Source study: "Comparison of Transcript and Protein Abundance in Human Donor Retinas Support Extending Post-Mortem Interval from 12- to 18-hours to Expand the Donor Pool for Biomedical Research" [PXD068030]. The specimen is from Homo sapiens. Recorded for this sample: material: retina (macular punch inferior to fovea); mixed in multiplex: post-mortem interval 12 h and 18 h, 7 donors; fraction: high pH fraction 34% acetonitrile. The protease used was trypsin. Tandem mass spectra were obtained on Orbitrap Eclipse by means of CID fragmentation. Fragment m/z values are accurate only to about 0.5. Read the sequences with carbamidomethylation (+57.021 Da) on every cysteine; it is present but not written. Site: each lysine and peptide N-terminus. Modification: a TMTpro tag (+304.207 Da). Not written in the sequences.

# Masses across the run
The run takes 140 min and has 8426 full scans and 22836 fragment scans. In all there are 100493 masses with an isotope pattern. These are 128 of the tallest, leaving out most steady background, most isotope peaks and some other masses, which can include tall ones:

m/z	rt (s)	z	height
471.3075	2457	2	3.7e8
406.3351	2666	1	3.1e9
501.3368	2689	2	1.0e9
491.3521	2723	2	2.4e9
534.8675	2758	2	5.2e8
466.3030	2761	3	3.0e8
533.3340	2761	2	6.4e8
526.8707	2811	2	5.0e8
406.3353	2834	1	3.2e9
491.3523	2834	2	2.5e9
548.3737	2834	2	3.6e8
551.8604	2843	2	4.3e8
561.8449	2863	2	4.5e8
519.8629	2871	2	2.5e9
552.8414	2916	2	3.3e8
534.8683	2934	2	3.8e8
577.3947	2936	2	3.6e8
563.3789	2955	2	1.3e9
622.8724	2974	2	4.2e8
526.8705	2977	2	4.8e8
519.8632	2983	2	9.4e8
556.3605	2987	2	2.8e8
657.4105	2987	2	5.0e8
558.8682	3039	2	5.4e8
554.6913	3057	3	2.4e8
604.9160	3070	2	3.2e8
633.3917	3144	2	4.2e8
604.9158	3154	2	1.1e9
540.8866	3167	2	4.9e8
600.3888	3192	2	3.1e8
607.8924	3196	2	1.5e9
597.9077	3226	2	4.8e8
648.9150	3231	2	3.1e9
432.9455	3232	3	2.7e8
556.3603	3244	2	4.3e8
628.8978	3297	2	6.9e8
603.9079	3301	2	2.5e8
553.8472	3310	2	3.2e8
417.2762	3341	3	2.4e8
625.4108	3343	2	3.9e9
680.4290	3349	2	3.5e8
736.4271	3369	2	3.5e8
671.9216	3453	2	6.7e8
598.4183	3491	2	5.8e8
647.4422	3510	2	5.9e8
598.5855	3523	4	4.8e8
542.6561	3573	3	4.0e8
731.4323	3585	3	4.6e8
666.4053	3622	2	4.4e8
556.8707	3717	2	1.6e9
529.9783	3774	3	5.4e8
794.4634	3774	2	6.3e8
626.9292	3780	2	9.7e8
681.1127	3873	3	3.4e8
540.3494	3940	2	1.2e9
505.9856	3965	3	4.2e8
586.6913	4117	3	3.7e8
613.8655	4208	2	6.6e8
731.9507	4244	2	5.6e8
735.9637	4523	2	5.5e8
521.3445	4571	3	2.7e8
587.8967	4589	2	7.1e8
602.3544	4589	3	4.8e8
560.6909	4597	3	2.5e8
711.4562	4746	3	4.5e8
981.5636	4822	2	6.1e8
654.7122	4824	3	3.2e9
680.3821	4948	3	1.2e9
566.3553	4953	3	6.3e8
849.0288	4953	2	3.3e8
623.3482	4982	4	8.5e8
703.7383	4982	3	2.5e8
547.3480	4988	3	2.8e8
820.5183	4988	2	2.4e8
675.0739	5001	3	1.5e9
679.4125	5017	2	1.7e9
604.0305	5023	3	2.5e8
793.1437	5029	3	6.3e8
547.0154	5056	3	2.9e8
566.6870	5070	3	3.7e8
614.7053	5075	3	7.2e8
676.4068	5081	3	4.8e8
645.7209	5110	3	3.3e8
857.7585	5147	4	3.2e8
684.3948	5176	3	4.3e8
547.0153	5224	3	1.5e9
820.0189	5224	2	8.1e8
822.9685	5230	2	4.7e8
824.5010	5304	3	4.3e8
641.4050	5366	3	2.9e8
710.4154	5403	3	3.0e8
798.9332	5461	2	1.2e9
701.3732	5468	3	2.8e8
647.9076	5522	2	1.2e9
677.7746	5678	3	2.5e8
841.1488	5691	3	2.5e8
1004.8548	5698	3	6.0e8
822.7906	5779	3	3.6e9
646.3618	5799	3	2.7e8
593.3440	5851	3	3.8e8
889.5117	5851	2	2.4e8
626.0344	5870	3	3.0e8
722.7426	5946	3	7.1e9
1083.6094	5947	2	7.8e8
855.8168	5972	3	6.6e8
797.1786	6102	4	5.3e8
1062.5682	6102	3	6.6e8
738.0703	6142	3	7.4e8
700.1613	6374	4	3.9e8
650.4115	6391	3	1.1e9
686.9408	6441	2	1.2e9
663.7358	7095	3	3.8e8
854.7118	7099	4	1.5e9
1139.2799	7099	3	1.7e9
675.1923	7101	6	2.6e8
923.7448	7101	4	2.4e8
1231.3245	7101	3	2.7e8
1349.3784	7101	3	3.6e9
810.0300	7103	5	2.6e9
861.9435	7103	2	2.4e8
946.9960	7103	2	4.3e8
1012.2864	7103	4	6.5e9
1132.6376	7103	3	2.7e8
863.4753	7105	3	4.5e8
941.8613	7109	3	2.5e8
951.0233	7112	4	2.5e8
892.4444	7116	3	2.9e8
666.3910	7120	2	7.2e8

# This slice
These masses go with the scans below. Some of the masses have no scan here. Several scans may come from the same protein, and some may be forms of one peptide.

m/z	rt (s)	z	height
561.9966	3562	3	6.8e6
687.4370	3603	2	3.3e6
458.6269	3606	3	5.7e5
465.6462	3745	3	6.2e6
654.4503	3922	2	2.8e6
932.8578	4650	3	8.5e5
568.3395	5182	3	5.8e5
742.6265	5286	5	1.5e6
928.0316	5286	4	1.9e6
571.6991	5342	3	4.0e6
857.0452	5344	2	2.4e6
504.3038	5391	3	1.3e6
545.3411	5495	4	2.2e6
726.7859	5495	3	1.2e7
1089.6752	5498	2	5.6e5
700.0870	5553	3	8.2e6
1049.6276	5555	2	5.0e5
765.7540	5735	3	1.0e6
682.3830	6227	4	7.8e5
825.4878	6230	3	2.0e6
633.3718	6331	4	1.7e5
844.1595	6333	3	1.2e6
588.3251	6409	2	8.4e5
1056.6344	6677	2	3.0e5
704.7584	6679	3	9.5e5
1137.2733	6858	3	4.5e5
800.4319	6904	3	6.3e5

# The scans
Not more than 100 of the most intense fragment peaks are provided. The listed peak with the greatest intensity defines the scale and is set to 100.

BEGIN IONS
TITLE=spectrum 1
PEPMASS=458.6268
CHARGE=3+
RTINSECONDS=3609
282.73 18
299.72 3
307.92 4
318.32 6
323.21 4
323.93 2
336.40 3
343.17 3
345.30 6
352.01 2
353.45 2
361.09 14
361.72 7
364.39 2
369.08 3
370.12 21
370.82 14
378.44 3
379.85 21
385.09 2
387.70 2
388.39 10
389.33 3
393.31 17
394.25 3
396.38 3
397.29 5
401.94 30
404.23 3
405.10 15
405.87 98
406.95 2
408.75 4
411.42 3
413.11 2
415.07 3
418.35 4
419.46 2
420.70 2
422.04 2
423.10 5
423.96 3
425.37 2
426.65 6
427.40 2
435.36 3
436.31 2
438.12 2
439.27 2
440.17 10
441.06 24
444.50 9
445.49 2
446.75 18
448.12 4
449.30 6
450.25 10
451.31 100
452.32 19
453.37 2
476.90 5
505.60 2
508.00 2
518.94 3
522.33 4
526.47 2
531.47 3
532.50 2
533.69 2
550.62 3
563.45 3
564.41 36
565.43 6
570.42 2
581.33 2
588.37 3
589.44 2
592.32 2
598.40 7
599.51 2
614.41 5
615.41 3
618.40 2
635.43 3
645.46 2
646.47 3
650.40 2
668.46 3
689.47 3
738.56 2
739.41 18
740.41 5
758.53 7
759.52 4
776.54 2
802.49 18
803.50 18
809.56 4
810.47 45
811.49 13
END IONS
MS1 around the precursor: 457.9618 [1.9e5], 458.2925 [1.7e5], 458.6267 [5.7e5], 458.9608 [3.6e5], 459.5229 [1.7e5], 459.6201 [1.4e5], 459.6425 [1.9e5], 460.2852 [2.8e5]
Identified fragments: y1 +K at 451.31 | y2 +L at 564.41 | y2^2 at 282.73 | y3 +A at 635.43 | b2 +YL at 581.33 | b3 +S at 668.46 | b4 +A at 739.41 | b4^2 at 370.12 | b5 +A at 810.47 | b5^2 at 405.87 | y5-H2O^2 at 388.39 | a1 at 440.17 | y1 iso1 at 452.32 | y2 iso1 at 565.43 | b4 iso1 at 740.41 | b5 iso1 at 811.49
Interpretation: YLSAALK - secure
Protein: BAR/IMD domain-containing adapter protein 2 (BAIAP2, Q9UQB8)

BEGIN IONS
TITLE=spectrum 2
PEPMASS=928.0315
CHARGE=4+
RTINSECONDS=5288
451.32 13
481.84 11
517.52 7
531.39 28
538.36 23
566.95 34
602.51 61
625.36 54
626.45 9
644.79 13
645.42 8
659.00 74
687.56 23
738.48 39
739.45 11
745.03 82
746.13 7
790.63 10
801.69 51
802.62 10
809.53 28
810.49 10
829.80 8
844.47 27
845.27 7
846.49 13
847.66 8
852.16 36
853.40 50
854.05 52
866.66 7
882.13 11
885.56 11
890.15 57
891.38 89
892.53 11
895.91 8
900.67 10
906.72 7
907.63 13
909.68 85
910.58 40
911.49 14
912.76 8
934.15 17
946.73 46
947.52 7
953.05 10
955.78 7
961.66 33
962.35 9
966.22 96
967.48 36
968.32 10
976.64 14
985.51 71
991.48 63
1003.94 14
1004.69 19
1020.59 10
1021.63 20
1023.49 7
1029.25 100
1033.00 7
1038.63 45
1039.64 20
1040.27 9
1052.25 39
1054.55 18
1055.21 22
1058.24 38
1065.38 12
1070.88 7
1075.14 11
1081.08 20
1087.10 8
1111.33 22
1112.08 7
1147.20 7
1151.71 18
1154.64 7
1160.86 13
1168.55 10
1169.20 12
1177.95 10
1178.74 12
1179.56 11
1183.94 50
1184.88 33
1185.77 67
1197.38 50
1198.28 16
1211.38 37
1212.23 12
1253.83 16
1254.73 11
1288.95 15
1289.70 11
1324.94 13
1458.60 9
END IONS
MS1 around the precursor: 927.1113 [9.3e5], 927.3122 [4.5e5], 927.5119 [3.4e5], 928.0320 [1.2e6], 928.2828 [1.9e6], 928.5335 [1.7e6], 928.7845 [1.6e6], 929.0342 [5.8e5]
Identified fragments: y1 +K at 451.32 | y2 +S at 538.36 | y3 +S at 625.36 | y4 +L at 738.48 | y5 +A at 809.53 | y6 +T at 910.58 | y7 +Q at 1038.63 | y8 +I at 1151.71 | y13^2 at 890.15 | y14^2 +L at 946.73 | y16^2 +TD at 1054.55 | y17^2 +L at 1111.33 | y18^2 +D at 1168.55 | y19^2 +G at 1197.38 | y20^2 +L at 1253.83 | y22^2 +AA at 1324.94 | y25^2 +PAV at 1458.60 | b4^2 at 481.84 | b5^2 +V at 531.39 | b6^2 +A at 566.95 | b7^2 +A at 602.51 | b8^2 +L at 659.00 | b9^2 +G at 687.56 | b10^2 +D at 745.03 | b11^2 +L at 801.69 | b12^2 +T at 852.16 | b13^2 +D at 909.68 | b14^2 +L at 966.22 | b16^2 +PT at 1065.38 | b18^2 +YE at 1211.38 | b20^3 +HI at 891.38 | b23^3 +QTA at 991.48 | b24^3 +L at 1029.25 | b25^3 +S at 1058.24 | y7-H2O at 1020.59 | y7-NH3 at 1021.63 | b7-H2O at 1185.77 | b13-H2O^2 at 900.67 | y3 iso1 at 626.45 | y4 iso1 at 739.45 | y5 iso1 at 810.49 | y6 iso1 at 911.49 | y7 iso1 at 1039.64
Interpretation: GKPAVAALGDLTDLPTYEHIQTALSSK - secure
Protein: Mitochondrial-processing peptidase subunit alpha (PMPCA, Q10713)

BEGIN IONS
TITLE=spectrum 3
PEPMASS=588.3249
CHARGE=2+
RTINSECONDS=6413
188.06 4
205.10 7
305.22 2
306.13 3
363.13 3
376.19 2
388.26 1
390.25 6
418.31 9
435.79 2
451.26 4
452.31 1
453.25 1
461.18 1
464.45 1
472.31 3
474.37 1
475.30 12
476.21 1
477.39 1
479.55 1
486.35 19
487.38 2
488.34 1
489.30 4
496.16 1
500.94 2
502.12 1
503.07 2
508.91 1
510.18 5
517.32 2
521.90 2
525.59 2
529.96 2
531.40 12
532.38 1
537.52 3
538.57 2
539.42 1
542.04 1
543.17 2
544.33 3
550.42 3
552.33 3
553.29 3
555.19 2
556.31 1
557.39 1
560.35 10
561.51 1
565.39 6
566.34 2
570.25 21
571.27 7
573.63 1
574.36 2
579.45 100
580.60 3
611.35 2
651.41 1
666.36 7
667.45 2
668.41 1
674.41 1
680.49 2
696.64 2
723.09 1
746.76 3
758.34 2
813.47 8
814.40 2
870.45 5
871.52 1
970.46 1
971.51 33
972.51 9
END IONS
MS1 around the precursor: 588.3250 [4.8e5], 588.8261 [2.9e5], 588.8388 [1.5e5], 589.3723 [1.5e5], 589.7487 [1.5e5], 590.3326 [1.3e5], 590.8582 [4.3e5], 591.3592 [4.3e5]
Identified fragments: y1 +W at 205.10 | y2 +T at 306.13 | y3 +G at 363.13 | y4 +F at 510.18 | y5 +T at 611.35 | b1 +I at 418.31 | b2 +F at 565.39 | b3 +T at 666.36 | b4 +F at 813.47 | b5 +G at 870.45 | b6 +T at 971.51 | y1-NH3 at 188.06 | a1 at 390.25 | parent-H2O^2 at 579.45 | b2 iso1 at 566.34 | b3 iso1 at 667.45 | b4 iso1 at 814.40 | b5 iso1 at 871.52 | b6 iso1 at 972.51
Interpretation: IFTFGTW - secure
Protein: E3 ubiquitin-protein ligase XIAP (XIAP, P98170)

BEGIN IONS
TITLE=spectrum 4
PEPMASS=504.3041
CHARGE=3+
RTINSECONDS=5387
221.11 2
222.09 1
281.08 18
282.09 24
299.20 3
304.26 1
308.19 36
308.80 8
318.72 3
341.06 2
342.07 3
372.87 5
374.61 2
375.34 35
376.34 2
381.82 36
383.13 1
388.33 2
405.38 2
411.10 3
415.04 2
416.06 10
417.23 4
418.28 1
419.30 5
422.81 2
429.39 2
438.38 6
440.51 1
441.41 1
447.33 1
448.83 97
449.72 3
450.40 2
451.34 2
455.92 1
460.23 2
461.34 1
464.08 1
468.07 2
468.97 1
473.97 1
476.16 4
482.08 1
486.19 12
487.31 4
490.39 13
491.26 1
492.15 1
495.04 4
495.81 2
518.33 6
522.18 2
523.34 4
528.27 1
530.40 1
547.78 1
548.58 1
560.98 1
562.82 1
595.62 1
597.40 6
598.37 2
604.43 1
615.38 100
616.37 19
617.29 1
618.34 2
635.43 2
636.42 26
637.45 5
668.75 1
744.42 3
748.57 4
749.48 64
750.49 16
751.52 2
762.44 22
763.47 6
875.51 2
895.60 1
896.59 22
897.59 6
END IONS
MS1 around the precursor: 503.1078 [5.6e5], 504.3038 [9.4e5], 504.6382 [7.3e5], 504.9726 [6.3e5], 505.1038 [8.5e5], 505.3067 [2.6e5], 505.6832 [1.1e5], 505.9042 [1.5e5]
Identified fragments: y4 at 518.33 | y5 +P at 615.38 | y5^2 at 308.19 | y6 +F at 762.44 | y6^2 at 381.82 | y7 +L at 875.51 | y7^2 at 438.38 | y8^2 +L at 495.04 | b2 +AF at 523.34 | b3 +L at 636.42 | b4 +L at 749.48 | b4^2 at 375.34 | b5 +F at 896.59 | b5^2 at 448.83 | y5-H2O at 597.40 | y6-H2O at 744.42 | y5-H2O iso1 at 598.37 | y5 iso1 at 616.37 | b3 iso1 at 637.45 | b4 iso1 at 750.49 | y6 iso1 at 763.47 | b5 iso1 at 897.59
Interpretation: AFLLFPTIER - secure
Protein: Lipid droplet-associated hydrolase (LDAH, Q9H6V9)

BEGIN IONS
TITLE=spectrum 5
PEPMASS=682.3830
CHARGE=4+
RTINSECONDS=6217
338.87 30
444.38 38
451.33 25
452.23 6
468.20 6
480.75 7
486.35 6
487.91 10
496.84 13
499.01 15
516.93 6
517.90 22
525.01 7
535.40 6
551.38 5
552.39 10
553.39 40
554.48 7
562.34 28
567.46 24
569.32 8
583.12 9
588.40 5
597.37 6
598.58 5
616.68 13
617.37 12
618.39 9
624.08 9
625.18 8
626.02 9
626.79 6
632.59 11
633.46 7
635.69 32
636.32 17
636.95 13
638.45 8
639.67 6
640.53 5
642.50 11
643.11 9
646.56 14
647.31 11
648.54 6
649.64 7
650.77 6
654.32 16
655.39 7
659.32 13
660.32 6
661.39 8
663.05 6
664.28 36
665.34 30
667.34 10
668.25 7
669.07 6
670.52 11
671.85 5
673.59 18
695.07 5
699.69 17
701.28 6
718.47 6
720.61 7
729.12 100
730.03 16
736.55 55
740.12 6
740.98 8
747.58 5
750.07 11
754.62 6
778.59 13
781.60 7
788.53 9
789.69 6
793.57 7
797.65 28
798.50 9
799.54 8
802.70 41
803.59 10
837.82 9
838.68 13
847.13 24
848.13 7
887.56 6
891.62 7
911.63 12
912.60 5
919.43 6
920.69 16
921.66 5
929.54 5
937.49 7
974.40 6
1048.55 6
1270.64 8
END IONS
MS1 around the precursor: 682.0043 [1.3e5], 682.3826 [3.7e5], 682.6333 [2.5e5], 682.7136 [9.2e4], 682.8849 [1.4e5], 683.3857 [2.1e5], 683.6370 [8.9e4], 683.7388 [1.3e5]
Identified fragments: y1 +K at 451.33 | y3^2 +PQ at 338.87 | y5 +PN at 887.56 | y5^2 at 444.38 | y6^2 +F at 517.90 | y7^2 +V at 567.46 | y8^2 +L at 624.08 | y10^2 +PL at 729.12 | y11^2 +F at 802.70 | b6 at 891.62 | b9 +TMF at 1270.64 | b9^2 at 635.69 | b11^2 +PL at 740.98 | b12^2 +L at 797.65 | b13^2 +V at 847.13 | b14^2 +F at 920.69 | y3-NH3 at 659.32 | b12-H2O^2 at 788.53 | b14-H2O^2 at 911.63 | y2-NH3 or b8^2 at 562.34 | y1 iso1 at 452.23 | y3-NH3 iso1 at 660.32
Interpretation: DLATEGTMFPLLVFPNPQK - secure
Protein: Intermembrane lipid transfer protein VPS13D (VPS13D, Q5THJ4)

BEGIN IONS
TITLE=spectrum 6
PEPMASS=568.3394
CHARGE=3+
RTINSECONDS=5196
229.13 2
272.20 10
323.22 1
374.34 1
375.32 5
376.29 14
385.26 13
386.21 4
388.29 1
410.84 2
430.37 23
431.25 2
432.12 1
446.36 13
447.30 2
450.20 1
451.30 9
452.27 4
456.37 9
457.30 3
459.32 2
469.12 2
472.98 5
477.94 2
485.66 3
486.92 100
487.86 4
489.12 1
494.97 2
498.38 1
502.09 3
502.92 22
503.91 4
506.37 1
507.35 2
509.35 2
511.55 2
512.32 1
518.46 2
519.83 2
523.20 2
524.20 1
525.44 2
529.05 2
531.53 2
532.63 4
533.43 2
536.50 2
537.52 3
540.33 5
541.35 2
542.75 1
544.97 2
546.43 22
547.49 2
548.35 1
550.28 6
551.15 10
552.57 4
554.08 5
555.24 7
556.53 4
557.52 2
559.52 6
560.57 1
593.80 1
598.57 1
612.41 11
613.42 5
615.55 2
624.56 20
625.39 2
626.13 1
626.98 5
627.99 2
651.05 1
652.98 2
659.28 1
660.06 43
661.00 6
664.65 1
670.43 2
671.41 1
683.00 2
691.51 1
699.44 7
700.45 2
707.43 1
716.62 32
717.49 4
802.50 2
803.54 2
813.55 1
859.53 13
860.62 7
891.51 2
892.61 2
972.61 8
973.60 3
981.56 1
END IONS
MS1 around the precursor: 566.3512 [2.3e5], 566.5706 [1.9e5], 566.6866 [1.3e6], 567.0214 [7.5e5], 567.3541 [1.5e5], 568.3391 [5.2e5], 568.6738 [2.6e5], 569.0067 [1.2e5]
Identified fragments: y2 +PR at 272.20 | y3 +L at 385.26 | y4 +A at 456.37 | y6 +GV at 612.41 | y7 +S at 699.44 | b6 at 891.51 | b6^2 at 446.36 | b7^2 +L at 502.92 | b8^2 +S at 546.43 | b10^2 +GV at 624.56 | b11^2 +A at 660.06 | b12^2 +L at 716.62 | b5-H2O at 802.50 | a2 at 451.30 | a3 at 550.28 | y3 iso1 at 386.21 | y4 iso1 at 457.30 | y6 iso1 at 613.42 | y7 iso1 at 700.45
Interpretation: SSVLEALSGVALPR - probable
Protein: Interferon-induced GTP-binding protein Mx2 (MX2, P20592) (or a close relative)

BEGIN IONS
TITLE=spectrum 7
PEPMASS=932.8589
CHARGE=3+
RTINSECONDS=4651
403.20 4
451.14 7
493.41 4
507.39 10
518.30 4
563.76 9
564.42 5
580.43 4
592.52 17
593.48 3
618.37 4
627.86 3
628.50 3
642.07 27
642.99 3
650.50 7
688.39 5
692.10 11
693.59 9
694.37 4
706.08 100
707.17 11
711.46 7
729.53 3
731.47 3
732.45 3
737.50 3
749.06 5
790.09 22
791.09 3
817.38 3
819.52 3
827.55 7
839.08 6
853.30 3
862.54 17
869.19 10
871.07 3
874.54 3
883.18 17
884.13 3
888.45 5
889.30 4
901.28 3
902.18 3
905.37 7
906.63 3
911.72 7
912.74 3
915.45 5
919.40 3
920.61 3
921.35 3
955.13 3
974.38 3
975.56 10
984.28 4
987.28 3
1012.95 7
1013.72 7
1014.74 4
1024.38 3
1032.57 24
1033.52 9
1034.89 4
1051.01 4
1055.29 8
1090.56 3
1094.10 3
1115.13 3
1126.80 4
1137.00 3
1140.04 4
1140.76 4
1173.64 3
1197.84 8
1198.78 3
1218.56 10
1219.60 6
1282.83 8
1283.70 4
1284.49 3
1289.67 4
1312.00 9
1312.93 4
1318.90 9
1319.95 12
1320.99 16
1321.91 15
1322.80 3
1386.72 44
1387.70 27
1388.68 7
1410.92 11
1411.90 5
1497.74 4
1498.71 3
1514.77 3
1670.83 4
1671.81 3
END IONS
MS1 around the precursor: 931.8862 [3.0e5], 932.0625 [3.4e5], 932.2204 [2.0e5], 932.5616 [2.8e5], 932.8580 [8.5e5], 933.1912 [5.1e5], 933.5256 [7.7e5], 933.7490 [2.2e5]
Identified fragments: y3 +IDR at 403.20 | y4 +D at 518.30 | y6 +AV at 688.39 | y7 +E at 817.38 | y8 +A at 888.45 | y9 +S at 975.56 | y10 +G at 1032.57 | y11 +W at 1218.56 | y12 +A at 1289.67 | y13 +P at 1386.72 | y14 +Q at 1514.77 | y16 +GV at 1670.83 | b1 +K at 737.50 | b3 +YL at 1013.72 | b3^2 at 507.39 | b4 +L at 1126.80 | b4^2 at 563.76 | b5^2 +G at 592.52 | b6 +V at 1282.83 | b6^2 at 642.07 | b7 +Q at 1410.92 | b7^2 at 706.08 | b9^2 +PA at 790.09 | b10^2 +W at 883.18 | b11^2 +G at 911.72 | b12^2 +S at 955.13 | b14^2 +AE at 1055.29 | b17^2 +AVD at 1197.84 | b19^2 +ID at 1312.00 | b3 iso1 at 1014.74 | y10 iso1 at 1033.52 | y11 iso1 at 1219.60 | b6 iso1 at 1283.70 | y13 iso1 at 1387.70 | b7 iso1 at 1411.90 | y16 iso1 at 1671.81
Interpretation: KYLLGVQPAWGSAEAVDIDR - secure
Protein: Mitochondrial-processing peptidase subunit alpha (PMPCA, Q10713)

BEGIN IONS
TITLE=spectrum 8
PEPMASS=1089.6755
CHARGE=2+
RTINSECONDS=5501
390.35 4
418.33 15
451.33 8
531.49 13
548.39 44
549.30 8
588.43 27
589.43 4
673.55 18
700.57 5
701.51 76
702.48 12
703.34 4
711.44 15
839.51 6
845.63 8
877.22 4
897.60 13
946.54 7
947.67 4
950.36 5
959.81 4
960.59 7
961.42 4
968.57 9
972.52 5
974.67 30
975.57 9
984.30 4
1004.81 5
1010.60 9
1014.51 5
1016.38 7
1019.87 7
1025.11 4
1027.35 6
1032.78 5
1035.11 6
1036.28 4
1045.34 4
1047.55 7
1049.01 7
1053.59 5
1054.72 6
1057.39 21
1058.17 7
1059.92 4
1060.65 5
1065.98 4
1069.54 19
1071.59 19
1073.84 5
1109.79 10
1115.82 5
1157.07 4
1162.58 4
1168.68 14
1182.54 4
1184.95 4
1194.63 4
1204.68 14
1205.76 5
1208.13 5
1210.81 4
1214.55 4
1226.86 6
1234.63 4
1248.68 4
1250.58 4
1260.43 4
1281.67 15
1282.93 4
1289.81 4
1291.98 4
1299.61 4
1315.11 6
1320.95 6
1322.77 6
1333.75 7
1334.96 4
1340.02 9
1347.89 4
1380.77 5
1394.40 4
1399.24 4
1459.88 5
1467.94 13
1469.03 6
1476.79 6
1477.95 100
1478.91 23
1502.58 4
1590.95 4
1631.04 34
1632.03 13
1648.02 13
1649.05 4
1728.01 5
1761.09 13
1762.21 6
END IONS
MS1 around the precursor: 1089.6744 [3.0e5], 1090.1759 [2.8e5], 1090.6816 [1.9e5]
Identified fragments: y1 +K at 451.33 | y2 +P at 548.39 | y3 +Y at 711.44 | y4 +Q at 839.51 | y5 +E at 968.57 | y6 +T at 1069.54 | y7 +V at 1168.68 | y8 +I at 1281.67 | y9 +V at 1380.77 | y10 +P at 1477.95 | y11 +I at 1590.95 | y12 +G at 1648.02 | y13 +L at 1761.09 | b1 +I at 418.33 | b2 +L at 531.49 | b3 +G at 588.43 | b4 +I at 701.51 | b6 +PV at 897.60 | b7 +I at 1010.60 | b8 +V at 1109.79 | b9 +T at 1210.81 | b10 +E at 1340.02 | b11 +Q at 1467.94 | b12 +Y at 1631.04 | b13 +P at 1728.01 | y10-H2O at 1459.88 | a1 at 390.35 | a4 at 673.55 | y2 iso1 at 549.30 | b3 iso1 at 589.43 | b4 iso1 at 702.48 | b11 iso1 at 1469.03 | y10 iso1 at 1478.91 | b12 iso1 at 1632.03 | y12 iso1 at 1649.05 | y13 iso1 at 1762.21
Interpretation: ILGIPVIVTEQYPK - secure
Protein: Isochorismatase domain-containing protein 1 (ISOC1, Q96CN7)

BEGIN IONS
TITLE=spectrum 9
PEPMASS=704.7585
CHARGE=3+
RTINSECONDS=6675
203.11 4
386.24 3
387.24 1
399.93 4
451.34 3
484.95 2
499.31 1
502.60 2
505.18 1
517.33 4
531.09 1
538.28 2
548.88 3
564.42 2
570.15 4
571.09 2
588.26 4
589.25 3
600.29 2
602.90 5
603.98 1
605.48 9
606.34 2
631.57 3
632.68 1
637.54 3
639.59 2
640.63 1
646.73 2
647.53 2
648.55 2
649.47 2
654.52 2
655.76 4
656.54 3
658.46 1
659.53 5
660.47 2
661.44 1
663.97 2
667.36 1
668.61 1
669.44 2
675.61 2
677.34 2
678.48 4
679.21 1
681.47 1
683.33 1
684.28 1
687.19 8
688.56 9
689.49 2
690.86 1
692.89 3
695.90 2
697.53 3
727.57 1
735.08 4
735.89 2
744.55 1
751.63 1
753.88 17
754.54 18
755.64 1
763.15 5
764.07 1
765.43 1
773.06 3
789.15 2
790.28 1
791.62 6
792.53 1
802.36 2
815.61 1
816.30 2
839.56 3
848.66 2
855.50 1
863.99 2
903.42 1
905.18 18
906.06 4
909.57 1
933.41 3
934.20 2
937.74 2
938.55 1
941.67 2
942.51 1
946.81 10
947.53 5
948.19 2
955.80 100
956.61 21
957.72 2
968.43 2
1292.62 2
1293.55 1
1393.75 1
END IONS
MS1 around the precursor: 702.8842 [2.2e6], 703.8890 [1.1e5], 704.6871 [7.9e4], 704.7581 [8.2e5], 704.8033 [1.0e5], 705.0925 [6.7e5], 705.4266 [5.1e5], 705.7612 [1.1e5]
Identified fragments: y2 +PS at 203.11 | y6 at 588.26 | b2 +LV at 517.33 | b8^2 at 605.48 | b11^2 +TTL at 763.15 | b12^2 +G at 791.62 | b13^2 +N at 848.66 | b14^2 +L at 905.18 | b15^2 +T at 955.80 | b10-H2O^2 at 697.53 | b11-H2O^2 at 753.88 | b15-H2O^2 at 946.81
Interpretation: LVPLQIQLTTLGNLTPS - probable
Protein: Isochorismatase domain-containing protein 1 (ISOC1, Q96CN7)

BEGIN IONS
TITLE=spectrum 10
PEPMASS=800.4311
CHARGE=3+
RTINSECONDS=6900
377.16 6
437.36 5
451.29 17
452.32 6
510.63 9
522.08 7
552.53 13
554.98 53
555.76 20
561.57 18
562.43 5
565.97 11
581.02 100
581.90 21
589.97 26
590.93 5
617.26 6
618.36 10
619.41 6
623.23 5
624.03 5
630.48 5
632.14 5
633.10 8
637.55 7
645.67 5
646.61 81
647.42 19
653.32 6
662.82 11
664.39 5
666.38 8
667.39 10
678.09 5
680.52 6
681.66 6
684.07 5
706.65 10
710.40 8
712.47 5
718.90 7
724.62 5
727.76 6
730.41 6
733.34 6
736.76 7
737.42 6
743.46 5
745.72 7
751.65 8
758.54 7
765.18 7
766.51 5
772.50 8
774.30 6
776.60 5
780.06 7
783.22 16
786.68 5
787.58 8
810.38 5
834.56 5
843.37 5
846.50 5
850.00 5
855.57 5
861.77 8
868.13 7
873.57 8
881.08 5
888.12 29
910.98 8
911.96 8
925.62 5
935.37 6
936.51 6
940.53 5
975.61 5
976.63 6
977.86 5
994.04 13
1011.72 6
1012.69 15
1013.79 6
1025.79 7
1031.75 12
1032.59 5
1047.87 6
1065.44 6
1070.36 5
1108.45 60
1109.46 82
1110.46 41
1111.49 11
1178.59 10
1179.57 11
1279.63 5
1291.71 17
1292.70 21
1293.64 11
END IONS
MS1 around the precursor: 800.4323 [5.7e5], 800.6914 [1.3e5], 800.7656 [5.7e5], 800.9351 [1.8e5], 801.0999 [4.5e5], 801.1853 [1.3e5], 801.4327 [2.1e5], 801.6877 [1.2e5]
Identified fragments: y3 +AMR at 377.16 | y6 +DFA at 710.40 | y8 +MV at 940.53 | y10 +PA at 1108.45 | y10^2 at 554.98 | b3 +VLL at 630.48 | b4 +Q at 758.54 | b5 +D at 873.57 | b7^2 +FT at 561.57 | b8 +G at 1178.59 | b8^2 at 589.97 | b9 +I at 1291.71 | b9^2 at 646.61 | b5-H2O at 855.57
Interpretation: VLLQDFTGIPAMVDFAAMR - probable
Protein: Iron-responsive element-binding protein 2 (IREB2, P48200)

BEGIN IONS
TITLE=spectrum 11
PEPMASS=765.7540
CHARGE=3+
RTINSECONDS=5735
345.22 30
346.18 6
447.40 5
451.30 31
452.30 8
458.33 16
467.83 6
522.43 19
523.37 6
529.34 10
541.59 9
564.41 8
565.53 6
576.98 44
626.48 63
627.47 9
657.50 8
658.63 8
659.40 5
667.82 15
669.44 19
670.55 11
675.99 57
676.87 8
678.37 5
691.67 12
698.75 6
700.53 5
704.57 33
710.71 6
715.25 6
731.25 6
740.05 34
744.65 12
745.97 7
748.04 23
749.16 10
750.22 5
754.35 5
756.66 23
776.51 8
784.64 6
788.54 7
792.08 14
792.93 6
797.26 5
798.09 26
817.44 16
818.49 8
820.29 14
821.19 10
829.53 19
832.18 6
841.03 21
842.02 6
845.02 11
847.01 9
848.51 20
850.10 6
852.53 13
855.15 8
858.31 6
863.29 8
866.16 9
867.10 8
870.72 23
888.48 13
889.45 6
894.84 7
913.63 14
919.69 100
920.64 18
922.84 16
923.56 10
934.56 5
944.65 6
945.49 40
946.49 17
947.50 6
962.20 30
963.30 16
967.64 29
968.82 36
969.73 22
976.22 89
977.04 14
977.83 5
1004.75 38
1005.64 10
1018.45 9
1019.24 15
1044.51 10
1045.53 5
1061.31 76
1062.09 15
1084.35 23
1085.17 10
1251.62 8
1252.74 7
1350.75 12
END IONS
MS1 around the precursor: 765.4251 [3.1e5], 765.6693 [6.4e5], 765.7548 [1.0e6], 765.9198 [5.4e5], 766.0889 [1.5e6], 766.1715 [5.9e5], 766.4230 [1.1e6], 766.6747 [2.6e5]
Identified fragments: y3 +GLR at 345.22 | y4 +L at 458.33 | y5 +A at 529.34 | y6 +Q at 657.50 | y7 +C at 817.44 | y8 +A at 888.48 | y9 +G at 945.49 | y10 +V at 1044.51 | b6 at 863.29 | b7 +A at 934.56 | b9^2 +FA at 576.98 | b10 +V at 1251.62 | b10^2 at 626.48 | b11 +V at 1350.75 | b11^2 at 675.99 | b12^2 +G at 704.57 | b13^2 +A at 740.05 | b14^2 +C at 820.29 | b16^2 +QA at 919.69 | b17^2 +L at 976.22 | b18^2 +G at 1004.75 | b19^2 +L at 1061.31 | y7 iso1 at 818.49 | y8 iso1 at 889.45 | y9 iso1 at 946.49 | y10 iso1 at 1045.53 | b10 iso1 at 1252.74
Interpretation: LDSSGVAFAVVGACQALGLR - probable
Protein: Menin (MEN1, O00255)

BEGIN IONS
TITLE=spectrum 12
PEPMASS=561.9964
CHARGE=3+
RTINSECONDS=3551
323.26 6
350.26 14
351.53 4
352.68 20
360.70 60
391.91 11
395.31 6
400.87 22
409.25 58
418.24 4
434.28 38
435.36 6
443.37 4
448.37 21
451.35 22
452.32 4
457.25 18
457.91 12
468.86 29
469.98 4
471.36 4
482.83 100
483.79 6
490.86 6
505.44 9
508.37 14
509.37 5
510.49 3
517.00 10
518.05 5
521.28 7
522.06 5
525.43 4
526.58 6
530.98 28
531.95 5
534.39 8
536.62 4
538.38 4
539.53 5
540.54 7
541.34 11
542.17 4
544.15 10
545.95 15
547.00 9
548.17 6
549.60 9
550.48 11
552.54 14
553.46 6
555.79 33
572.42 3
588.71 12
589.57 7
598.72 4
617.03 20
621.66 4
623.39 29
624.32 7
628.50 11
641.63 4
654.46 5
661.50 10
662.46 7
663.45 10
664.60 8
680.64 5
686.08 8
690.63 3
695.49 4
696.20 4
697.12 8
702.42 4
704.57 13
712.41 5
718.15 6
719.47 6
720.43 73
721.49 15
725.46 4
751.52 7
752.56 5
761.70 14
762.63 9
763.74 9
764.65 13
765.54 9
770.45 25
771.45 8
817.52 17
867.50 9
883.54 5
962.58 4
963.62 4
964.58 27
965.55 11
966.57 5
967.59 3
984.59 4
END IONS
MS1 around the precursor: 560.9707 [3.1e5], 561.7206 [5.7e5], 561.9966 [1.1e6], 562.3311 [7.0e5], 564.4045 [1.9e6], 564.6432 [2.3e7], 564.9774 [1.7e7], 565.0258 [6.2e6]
Identified fragments: y1 +K at 451.35 | y2 +G at 508.37 | y3 +D at 623.39 | y4 +P at 720.43 | y4^2 at 360.70 | y5 +F at 867.50 | y5^2 at 434.28 | y6^2 +L at 490.86 | y7^2 +Y at 572.42 | b2 +VH at 541.34 | b3 +Y at 704.57 | b4 +L at 817.52 | b4^2 at 409.25 | b5 +F at 964.58 | b5^2 at 482.83 | y1 iso1 at 452.32 | y2 iso1 at 509.37 | b2 iso1 at 542.17 | y3 iso1 at 624.32 | y4 iso1 at 721.49 | b5 iso1 at 965.55
Interpretation: VHYLFPDGK - secure
Protein: Protein DPCD (DPCD, Q9BVM2)

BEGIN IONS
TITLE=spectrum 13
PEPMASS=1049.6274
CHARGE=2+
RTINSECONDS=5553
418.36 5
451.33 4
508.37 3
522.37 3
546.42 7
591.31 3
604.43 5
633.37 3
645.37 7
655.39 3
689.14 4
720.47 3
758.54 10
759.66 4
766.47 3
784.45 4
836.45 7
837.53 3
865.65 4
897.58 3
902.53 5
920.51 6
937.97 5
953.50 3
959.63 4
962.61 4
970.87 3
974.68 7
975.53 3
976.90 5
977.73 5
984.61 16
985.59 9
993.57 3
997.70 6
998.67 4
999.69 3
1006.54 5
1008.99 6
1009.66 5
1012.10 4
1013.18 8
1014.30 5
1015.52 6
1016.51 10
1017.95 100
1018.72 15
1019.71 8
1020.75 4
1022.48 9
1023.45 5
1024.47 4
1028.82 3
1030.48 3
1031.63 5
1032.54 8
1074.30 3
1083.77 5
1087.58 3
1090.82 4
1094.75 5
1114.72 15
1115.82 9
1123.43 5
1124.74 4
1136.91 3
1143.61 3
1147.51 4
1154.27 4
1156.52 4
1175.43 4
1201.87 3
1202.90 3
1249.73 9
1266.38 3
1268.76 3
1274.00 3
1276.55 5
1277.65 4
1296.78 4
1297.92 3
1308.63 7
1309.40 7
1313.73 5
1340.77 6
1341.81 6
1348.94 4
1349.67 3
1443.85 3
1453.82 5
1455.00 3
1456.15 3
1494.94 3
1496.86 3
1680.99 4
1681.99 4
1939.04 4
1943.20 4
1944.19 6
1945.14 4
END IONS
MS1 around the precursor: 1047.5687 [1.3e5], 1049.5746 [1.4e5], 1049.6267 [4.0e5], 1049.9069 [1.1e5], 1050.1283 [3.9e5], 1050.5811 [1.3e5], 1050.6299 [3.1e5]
Identified fragments: y1 +K at 451.33 | y2 +G at 508.37 | y3 +M[+15.9949] at 655.39 | y4 +E at 784.45 | y5 +L at 897.58 | y6 +S at 984.61 | y10 at 1340.77 | y11 +L at 1453.82 | y13 +QV at 1680.99 | b1 +I at 418.36 | b2 +Q at 546.42 | b3 +V at 645.37 | b4 +L at 758.54 | b6 +GS at 902.53 | b8 +LV at 1114.72 | b9 +S at 1201.87 | b11 +LE at 1443.85 | y4-H2O at 766.47 | b7-H2O at 997.70 | b10-H2O at 1296.78 | b4 iso1 at 759.66 | y6 iso1 at 985.59 | b8 iso1 at 1115.82 | b9 iso1 at 1202.90 | y10 iso1 at 1341.81 | y11 iso1 at 1455.00 | y13 iso1 at 1681.99
Interpretation: IQVLGSLVSLEM[+15.9949]GK - secure
Protein: Alpha-aminoadipic semialdehyde dehydrogenase (ALDH7A1, P49419)

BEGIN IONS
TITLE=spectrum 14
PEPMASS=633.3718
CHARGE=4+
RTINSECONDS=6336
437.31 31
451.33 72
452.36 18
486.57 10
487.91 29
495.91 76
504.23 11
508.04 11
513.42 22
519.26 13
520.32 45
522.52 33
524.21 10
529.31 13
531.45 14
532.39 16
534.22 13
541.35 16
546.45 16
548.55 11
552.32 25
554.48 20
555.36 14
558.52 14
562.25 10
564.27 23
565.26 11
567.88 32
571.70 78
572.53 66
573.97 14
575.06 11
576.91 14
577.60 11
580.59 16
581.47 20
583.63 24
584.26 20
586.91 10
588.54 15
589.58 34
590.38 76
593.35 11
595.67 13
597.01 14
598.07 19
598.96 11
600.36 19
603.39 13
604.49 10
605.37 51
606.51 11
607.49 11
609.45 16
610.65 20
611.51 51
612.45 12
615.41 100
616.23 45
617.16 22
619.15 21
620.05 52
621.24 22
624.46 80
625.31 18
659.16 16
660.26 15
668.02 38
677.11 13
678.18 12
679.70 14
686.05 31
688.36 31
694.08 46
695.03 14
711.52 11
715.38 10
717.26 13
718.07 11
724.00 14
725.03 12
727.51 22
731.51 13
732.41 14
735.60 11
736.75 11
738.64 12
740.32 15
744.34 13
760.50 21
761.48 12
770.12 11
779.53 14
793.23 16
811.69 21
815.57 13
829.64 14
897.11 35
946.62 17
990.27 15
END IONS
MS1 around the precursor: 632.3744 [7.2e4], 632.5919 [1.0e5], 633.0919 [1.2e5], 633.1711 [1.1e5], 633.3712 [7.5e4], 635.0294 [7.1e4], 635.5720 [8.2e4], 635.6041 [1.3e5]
Identified fragments: y1 +K at 451.33 | y2 +T at 552.32 | y9^2 at 686.05 | y10^2 +V at 735.60 | y12^2 +TS at 829.64 | b4 at 760.50 | b10^2 at 694.08 | b13^2 +DQY at 897.11 | b15^2 +VS at 990.27 | y1 iso1 at 452.36 | b4 iso1 at 761.48
Interpretation: LDINITSVLIDQYVSTK - probable
Protein: Intermembrane lipid transfer protein VPS13D (VPS13D, Q5THJ4)

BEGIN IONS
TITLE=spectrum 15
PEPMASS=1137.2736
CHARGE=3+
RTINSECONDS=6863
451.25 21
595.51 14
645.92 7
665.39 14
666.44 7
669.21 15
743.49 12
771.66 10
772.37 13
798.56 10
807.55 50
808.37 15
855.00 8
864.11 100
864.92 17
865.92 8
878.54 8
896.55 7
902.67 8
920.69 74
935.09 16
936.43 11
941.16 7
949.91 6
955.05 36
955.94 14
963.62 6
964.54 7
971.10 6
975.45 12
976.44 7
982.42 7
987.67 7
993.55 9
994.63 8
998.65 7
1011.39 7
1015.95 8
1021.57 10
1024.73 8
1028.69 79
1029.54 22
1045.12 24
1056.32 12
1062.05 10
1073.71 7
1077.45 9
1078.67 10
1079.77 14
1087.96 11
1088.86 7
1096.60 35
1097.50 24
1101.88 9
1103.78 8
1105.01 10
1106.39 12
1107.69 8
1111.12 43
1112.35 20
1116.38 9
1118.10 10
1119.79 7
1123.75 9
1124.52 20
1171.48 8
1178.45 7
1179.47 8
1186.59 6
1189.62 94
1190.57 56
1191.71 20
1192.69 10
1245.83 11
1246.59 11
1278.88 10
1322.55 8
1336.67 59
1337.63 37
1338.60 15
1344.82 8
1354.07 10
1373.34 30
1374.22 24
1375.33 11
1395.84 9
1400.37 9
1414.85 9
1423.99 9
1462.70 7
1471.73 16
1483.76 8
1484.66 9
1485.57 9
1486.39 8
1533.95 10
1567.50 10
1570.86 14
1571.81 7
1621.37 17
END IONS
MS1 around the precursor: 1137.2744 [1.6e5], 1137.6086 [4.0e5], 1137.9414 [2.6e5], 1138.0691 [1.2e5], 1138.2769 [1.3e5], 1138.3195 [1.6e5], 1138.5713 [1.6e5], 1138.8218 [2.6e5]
Identified fragments: y1 +K at 451.25 | y3 +TL at 665.39 | y5 +NV at 878.54 | y6 +D at 993.55 | y8 +PV at 1189.62 | y8^2 at 595.51 | y9 +F at 1336.67 | y10 +F at 1483.76 | y11 +S at 1570.86 | y22^2 at 1395.84 | b6 at 936.43 | b7 +C at 1096.60 | b9 +PE at 1322.55 | b10 +Y at 1485.57 | b12^2 +GA at 807.55 | b13^2 +I at 864.11 | b14^2 +L at 920.69 | b17^2 +SFF at 1111.12 | b22^2 at 1373.34 | b23^2 +T at 1423.99 | y6-H2O at 975.45 | b12-H2O^2 at 798.56 | b13-H2O^2 at 855.00 | b15-H2O^2 at 955.05 | b16-H2O^2 at 1028.69 | b23-H2O^2 at 1414.85 | y3 iso1 at 666.44 | b7 iso1 at 1097.50 | y8 iso1 at 1190.57 | y9 iso1 at 1337.63 | y10 iso1 at 1484.66 | b10 iso1 at 1486.39 | y11 iso1 at 1571.81
Interpretation: TTIANMCPEYGAILSFFPVDNVTLK - secure
Protein: Iron-responsive element-binding protein 2 (IREB2, P48200)

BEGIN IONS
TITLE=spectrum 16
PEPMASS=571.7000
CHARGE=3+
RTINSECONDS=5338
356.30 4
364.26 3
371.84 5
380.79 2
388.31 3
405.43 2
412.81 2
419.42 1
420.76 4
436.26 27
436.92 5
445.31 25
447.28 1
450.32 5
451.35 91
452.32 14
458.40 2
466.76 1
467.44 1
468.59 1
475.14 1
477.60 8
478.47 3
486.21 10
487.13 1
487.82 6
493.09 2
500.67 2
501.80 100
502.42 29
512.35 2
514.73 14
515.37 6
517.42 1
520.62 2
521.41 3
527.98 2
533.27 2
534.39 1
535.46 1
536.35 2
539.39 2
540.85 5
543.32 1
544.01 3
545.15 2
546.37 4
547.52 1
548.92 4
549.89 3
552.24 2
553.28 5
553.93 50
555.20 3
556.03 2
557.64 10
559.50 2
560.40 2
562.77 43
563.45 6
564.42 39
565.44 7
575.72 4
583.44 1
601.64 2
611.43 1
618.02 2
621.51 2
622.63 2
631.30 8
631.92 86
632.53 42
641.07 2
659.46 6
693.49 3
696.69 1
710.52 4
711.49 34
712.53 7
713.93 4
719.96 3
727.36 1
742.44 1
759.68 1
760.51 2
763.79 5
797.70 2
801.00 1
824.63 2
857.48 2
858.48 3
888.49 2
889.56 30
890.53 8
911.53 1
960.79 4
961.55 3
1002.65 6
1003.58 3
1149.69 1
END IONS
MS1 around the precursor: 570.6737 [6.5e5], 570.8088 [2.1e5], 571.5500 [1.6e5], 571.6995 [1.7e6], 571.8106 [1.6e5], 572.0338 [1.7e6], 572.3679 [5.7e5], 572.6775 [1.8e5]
Identified fragments: y1 +K at 451.35 | y2 +I at 564.42 | y3 +F at 711.49 | y3^2 at 356.30 | y4^2 +I at 412.81 | b4 at 659.46 | b5^2 +T at 380.79 | b6 +E at 889.56 | b6^2 at 445.31 | b7 +I at 1002.65 | b7^2 at 501.80 | b9^2 +FI at 631.92 | y3-H2O at 693.49 | b6-H2O^2 at 436.26 | y1 iso1 at 452.32 | y2 iso1 at 565.44 | y3 iso1 at 712.53 | b6 iso1 at 890.53 | b7 iso1 at 1003.58
Interpretation: ALGITEIFIK - secure
Protein: Neuroserpin (SERPINI1, Q99574)

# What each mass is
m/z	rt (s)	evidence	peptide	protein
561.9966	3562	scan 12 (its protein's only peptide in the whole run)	VHYLFPDGK	DPCD (rests on one peptide)
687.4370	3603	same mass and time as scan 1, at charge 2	YLSAALK	BAIAP2
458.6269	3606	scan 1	YLSAALK	BAIAP2
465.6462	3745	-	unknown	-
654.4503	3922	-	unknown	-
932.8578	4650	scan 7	KYLLGVQPAWGSAEAVDIDR	PMPCA
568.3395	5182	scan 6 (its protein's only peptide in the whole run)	SSVLEALSGVALPR	MX2 (or a close relative) (rests on one peptide)
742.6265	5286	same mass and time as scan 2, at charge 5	GKPAVAALGDLTDLPTYEHIQTALSSK	PMPCA
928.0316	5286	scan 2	GKPAVAALGDLTDLPTYEHIQTALSSK	PMPCA
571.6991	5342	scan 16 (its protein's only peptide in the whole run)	ALGITEIFIK	SERPINI1 (rests on one peptide)
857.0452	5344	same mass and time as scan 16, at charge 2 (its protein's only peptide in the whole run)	ALGITEIFIK	SERPINI1 (rests on one peptide)
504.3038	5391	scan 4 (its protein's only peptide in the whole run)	AFLLFPTIER	LDAH (rests on one peptide)
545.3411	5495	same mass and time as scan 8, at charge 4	ILGIPVIVTEQYPK	ISOC1
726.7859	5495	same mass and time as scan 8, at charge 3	ILGIPVIVTEQYPK	ISOC1
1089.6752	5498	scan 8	ILGIPVIVTEQYPK	ISOC1
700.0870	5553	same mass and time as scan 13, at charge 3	IQVLGSLVSLEM[+15.9949]GK	ALDH7A1
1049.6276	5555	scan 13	IQVLGSLVSLEM[+15.9949]GK	ALDH7A1
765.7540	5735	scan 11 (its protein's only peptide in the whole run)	LDSSGVAFAVVGACQALGLR	MEN1 (rests on one peptide)
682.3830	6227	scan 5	DLATEGTMFPLLVFPNPQK	VPS13D
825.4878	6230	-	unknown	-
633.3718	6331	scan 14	LDINITSVLIDQYVSTK	VPS13D
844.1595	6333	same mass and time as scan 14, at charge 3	LDINITSVLIDQYVSTK	VPS13D
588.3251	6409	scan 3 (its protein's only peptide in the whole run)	IFTFGTW	XIAP (rests on one peptide)
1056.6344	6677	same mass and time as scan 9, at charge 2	LVPLQIQLTTLGNLTPS	ISOC1
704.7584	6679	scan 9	LVPLQIQLTTLGNLTPS	ISOC1
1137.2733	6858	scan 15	TTIANMCPEYGAILSFFPVDNVTLK	IREB2
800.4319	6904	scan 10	VLLQDFTGIPAMVDFAAMR	IREB2

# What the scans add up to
- Scans 2 and 7: 2 peptides of Mitochondrial-processing peptidase subunit alpha (PMPCA, Q10713). These scans cover residues 269-288 and 487-513 of its 525 residues.
- Scans 5 and 14: 2 peptides of Intermembrane lipid transfer protein VPS13D (VPS13D, Q5THJ4). These scans cover residues 559-577 and 2800-2816 of its 4388 residues.
- Scans 8 and 9: 2 peptides of Isochorismatase domain-containing protein 1 (ISOC1, Q96CN7). These scans cover residues 97-113 and 149-162 of its 298 residues.
- Scans 10 and 15: 2 peptides of Iron-responsive element-binding protein 2 (IREB2, P48200). These scans cover residues 85-103 and 369-393 of its 963 residues.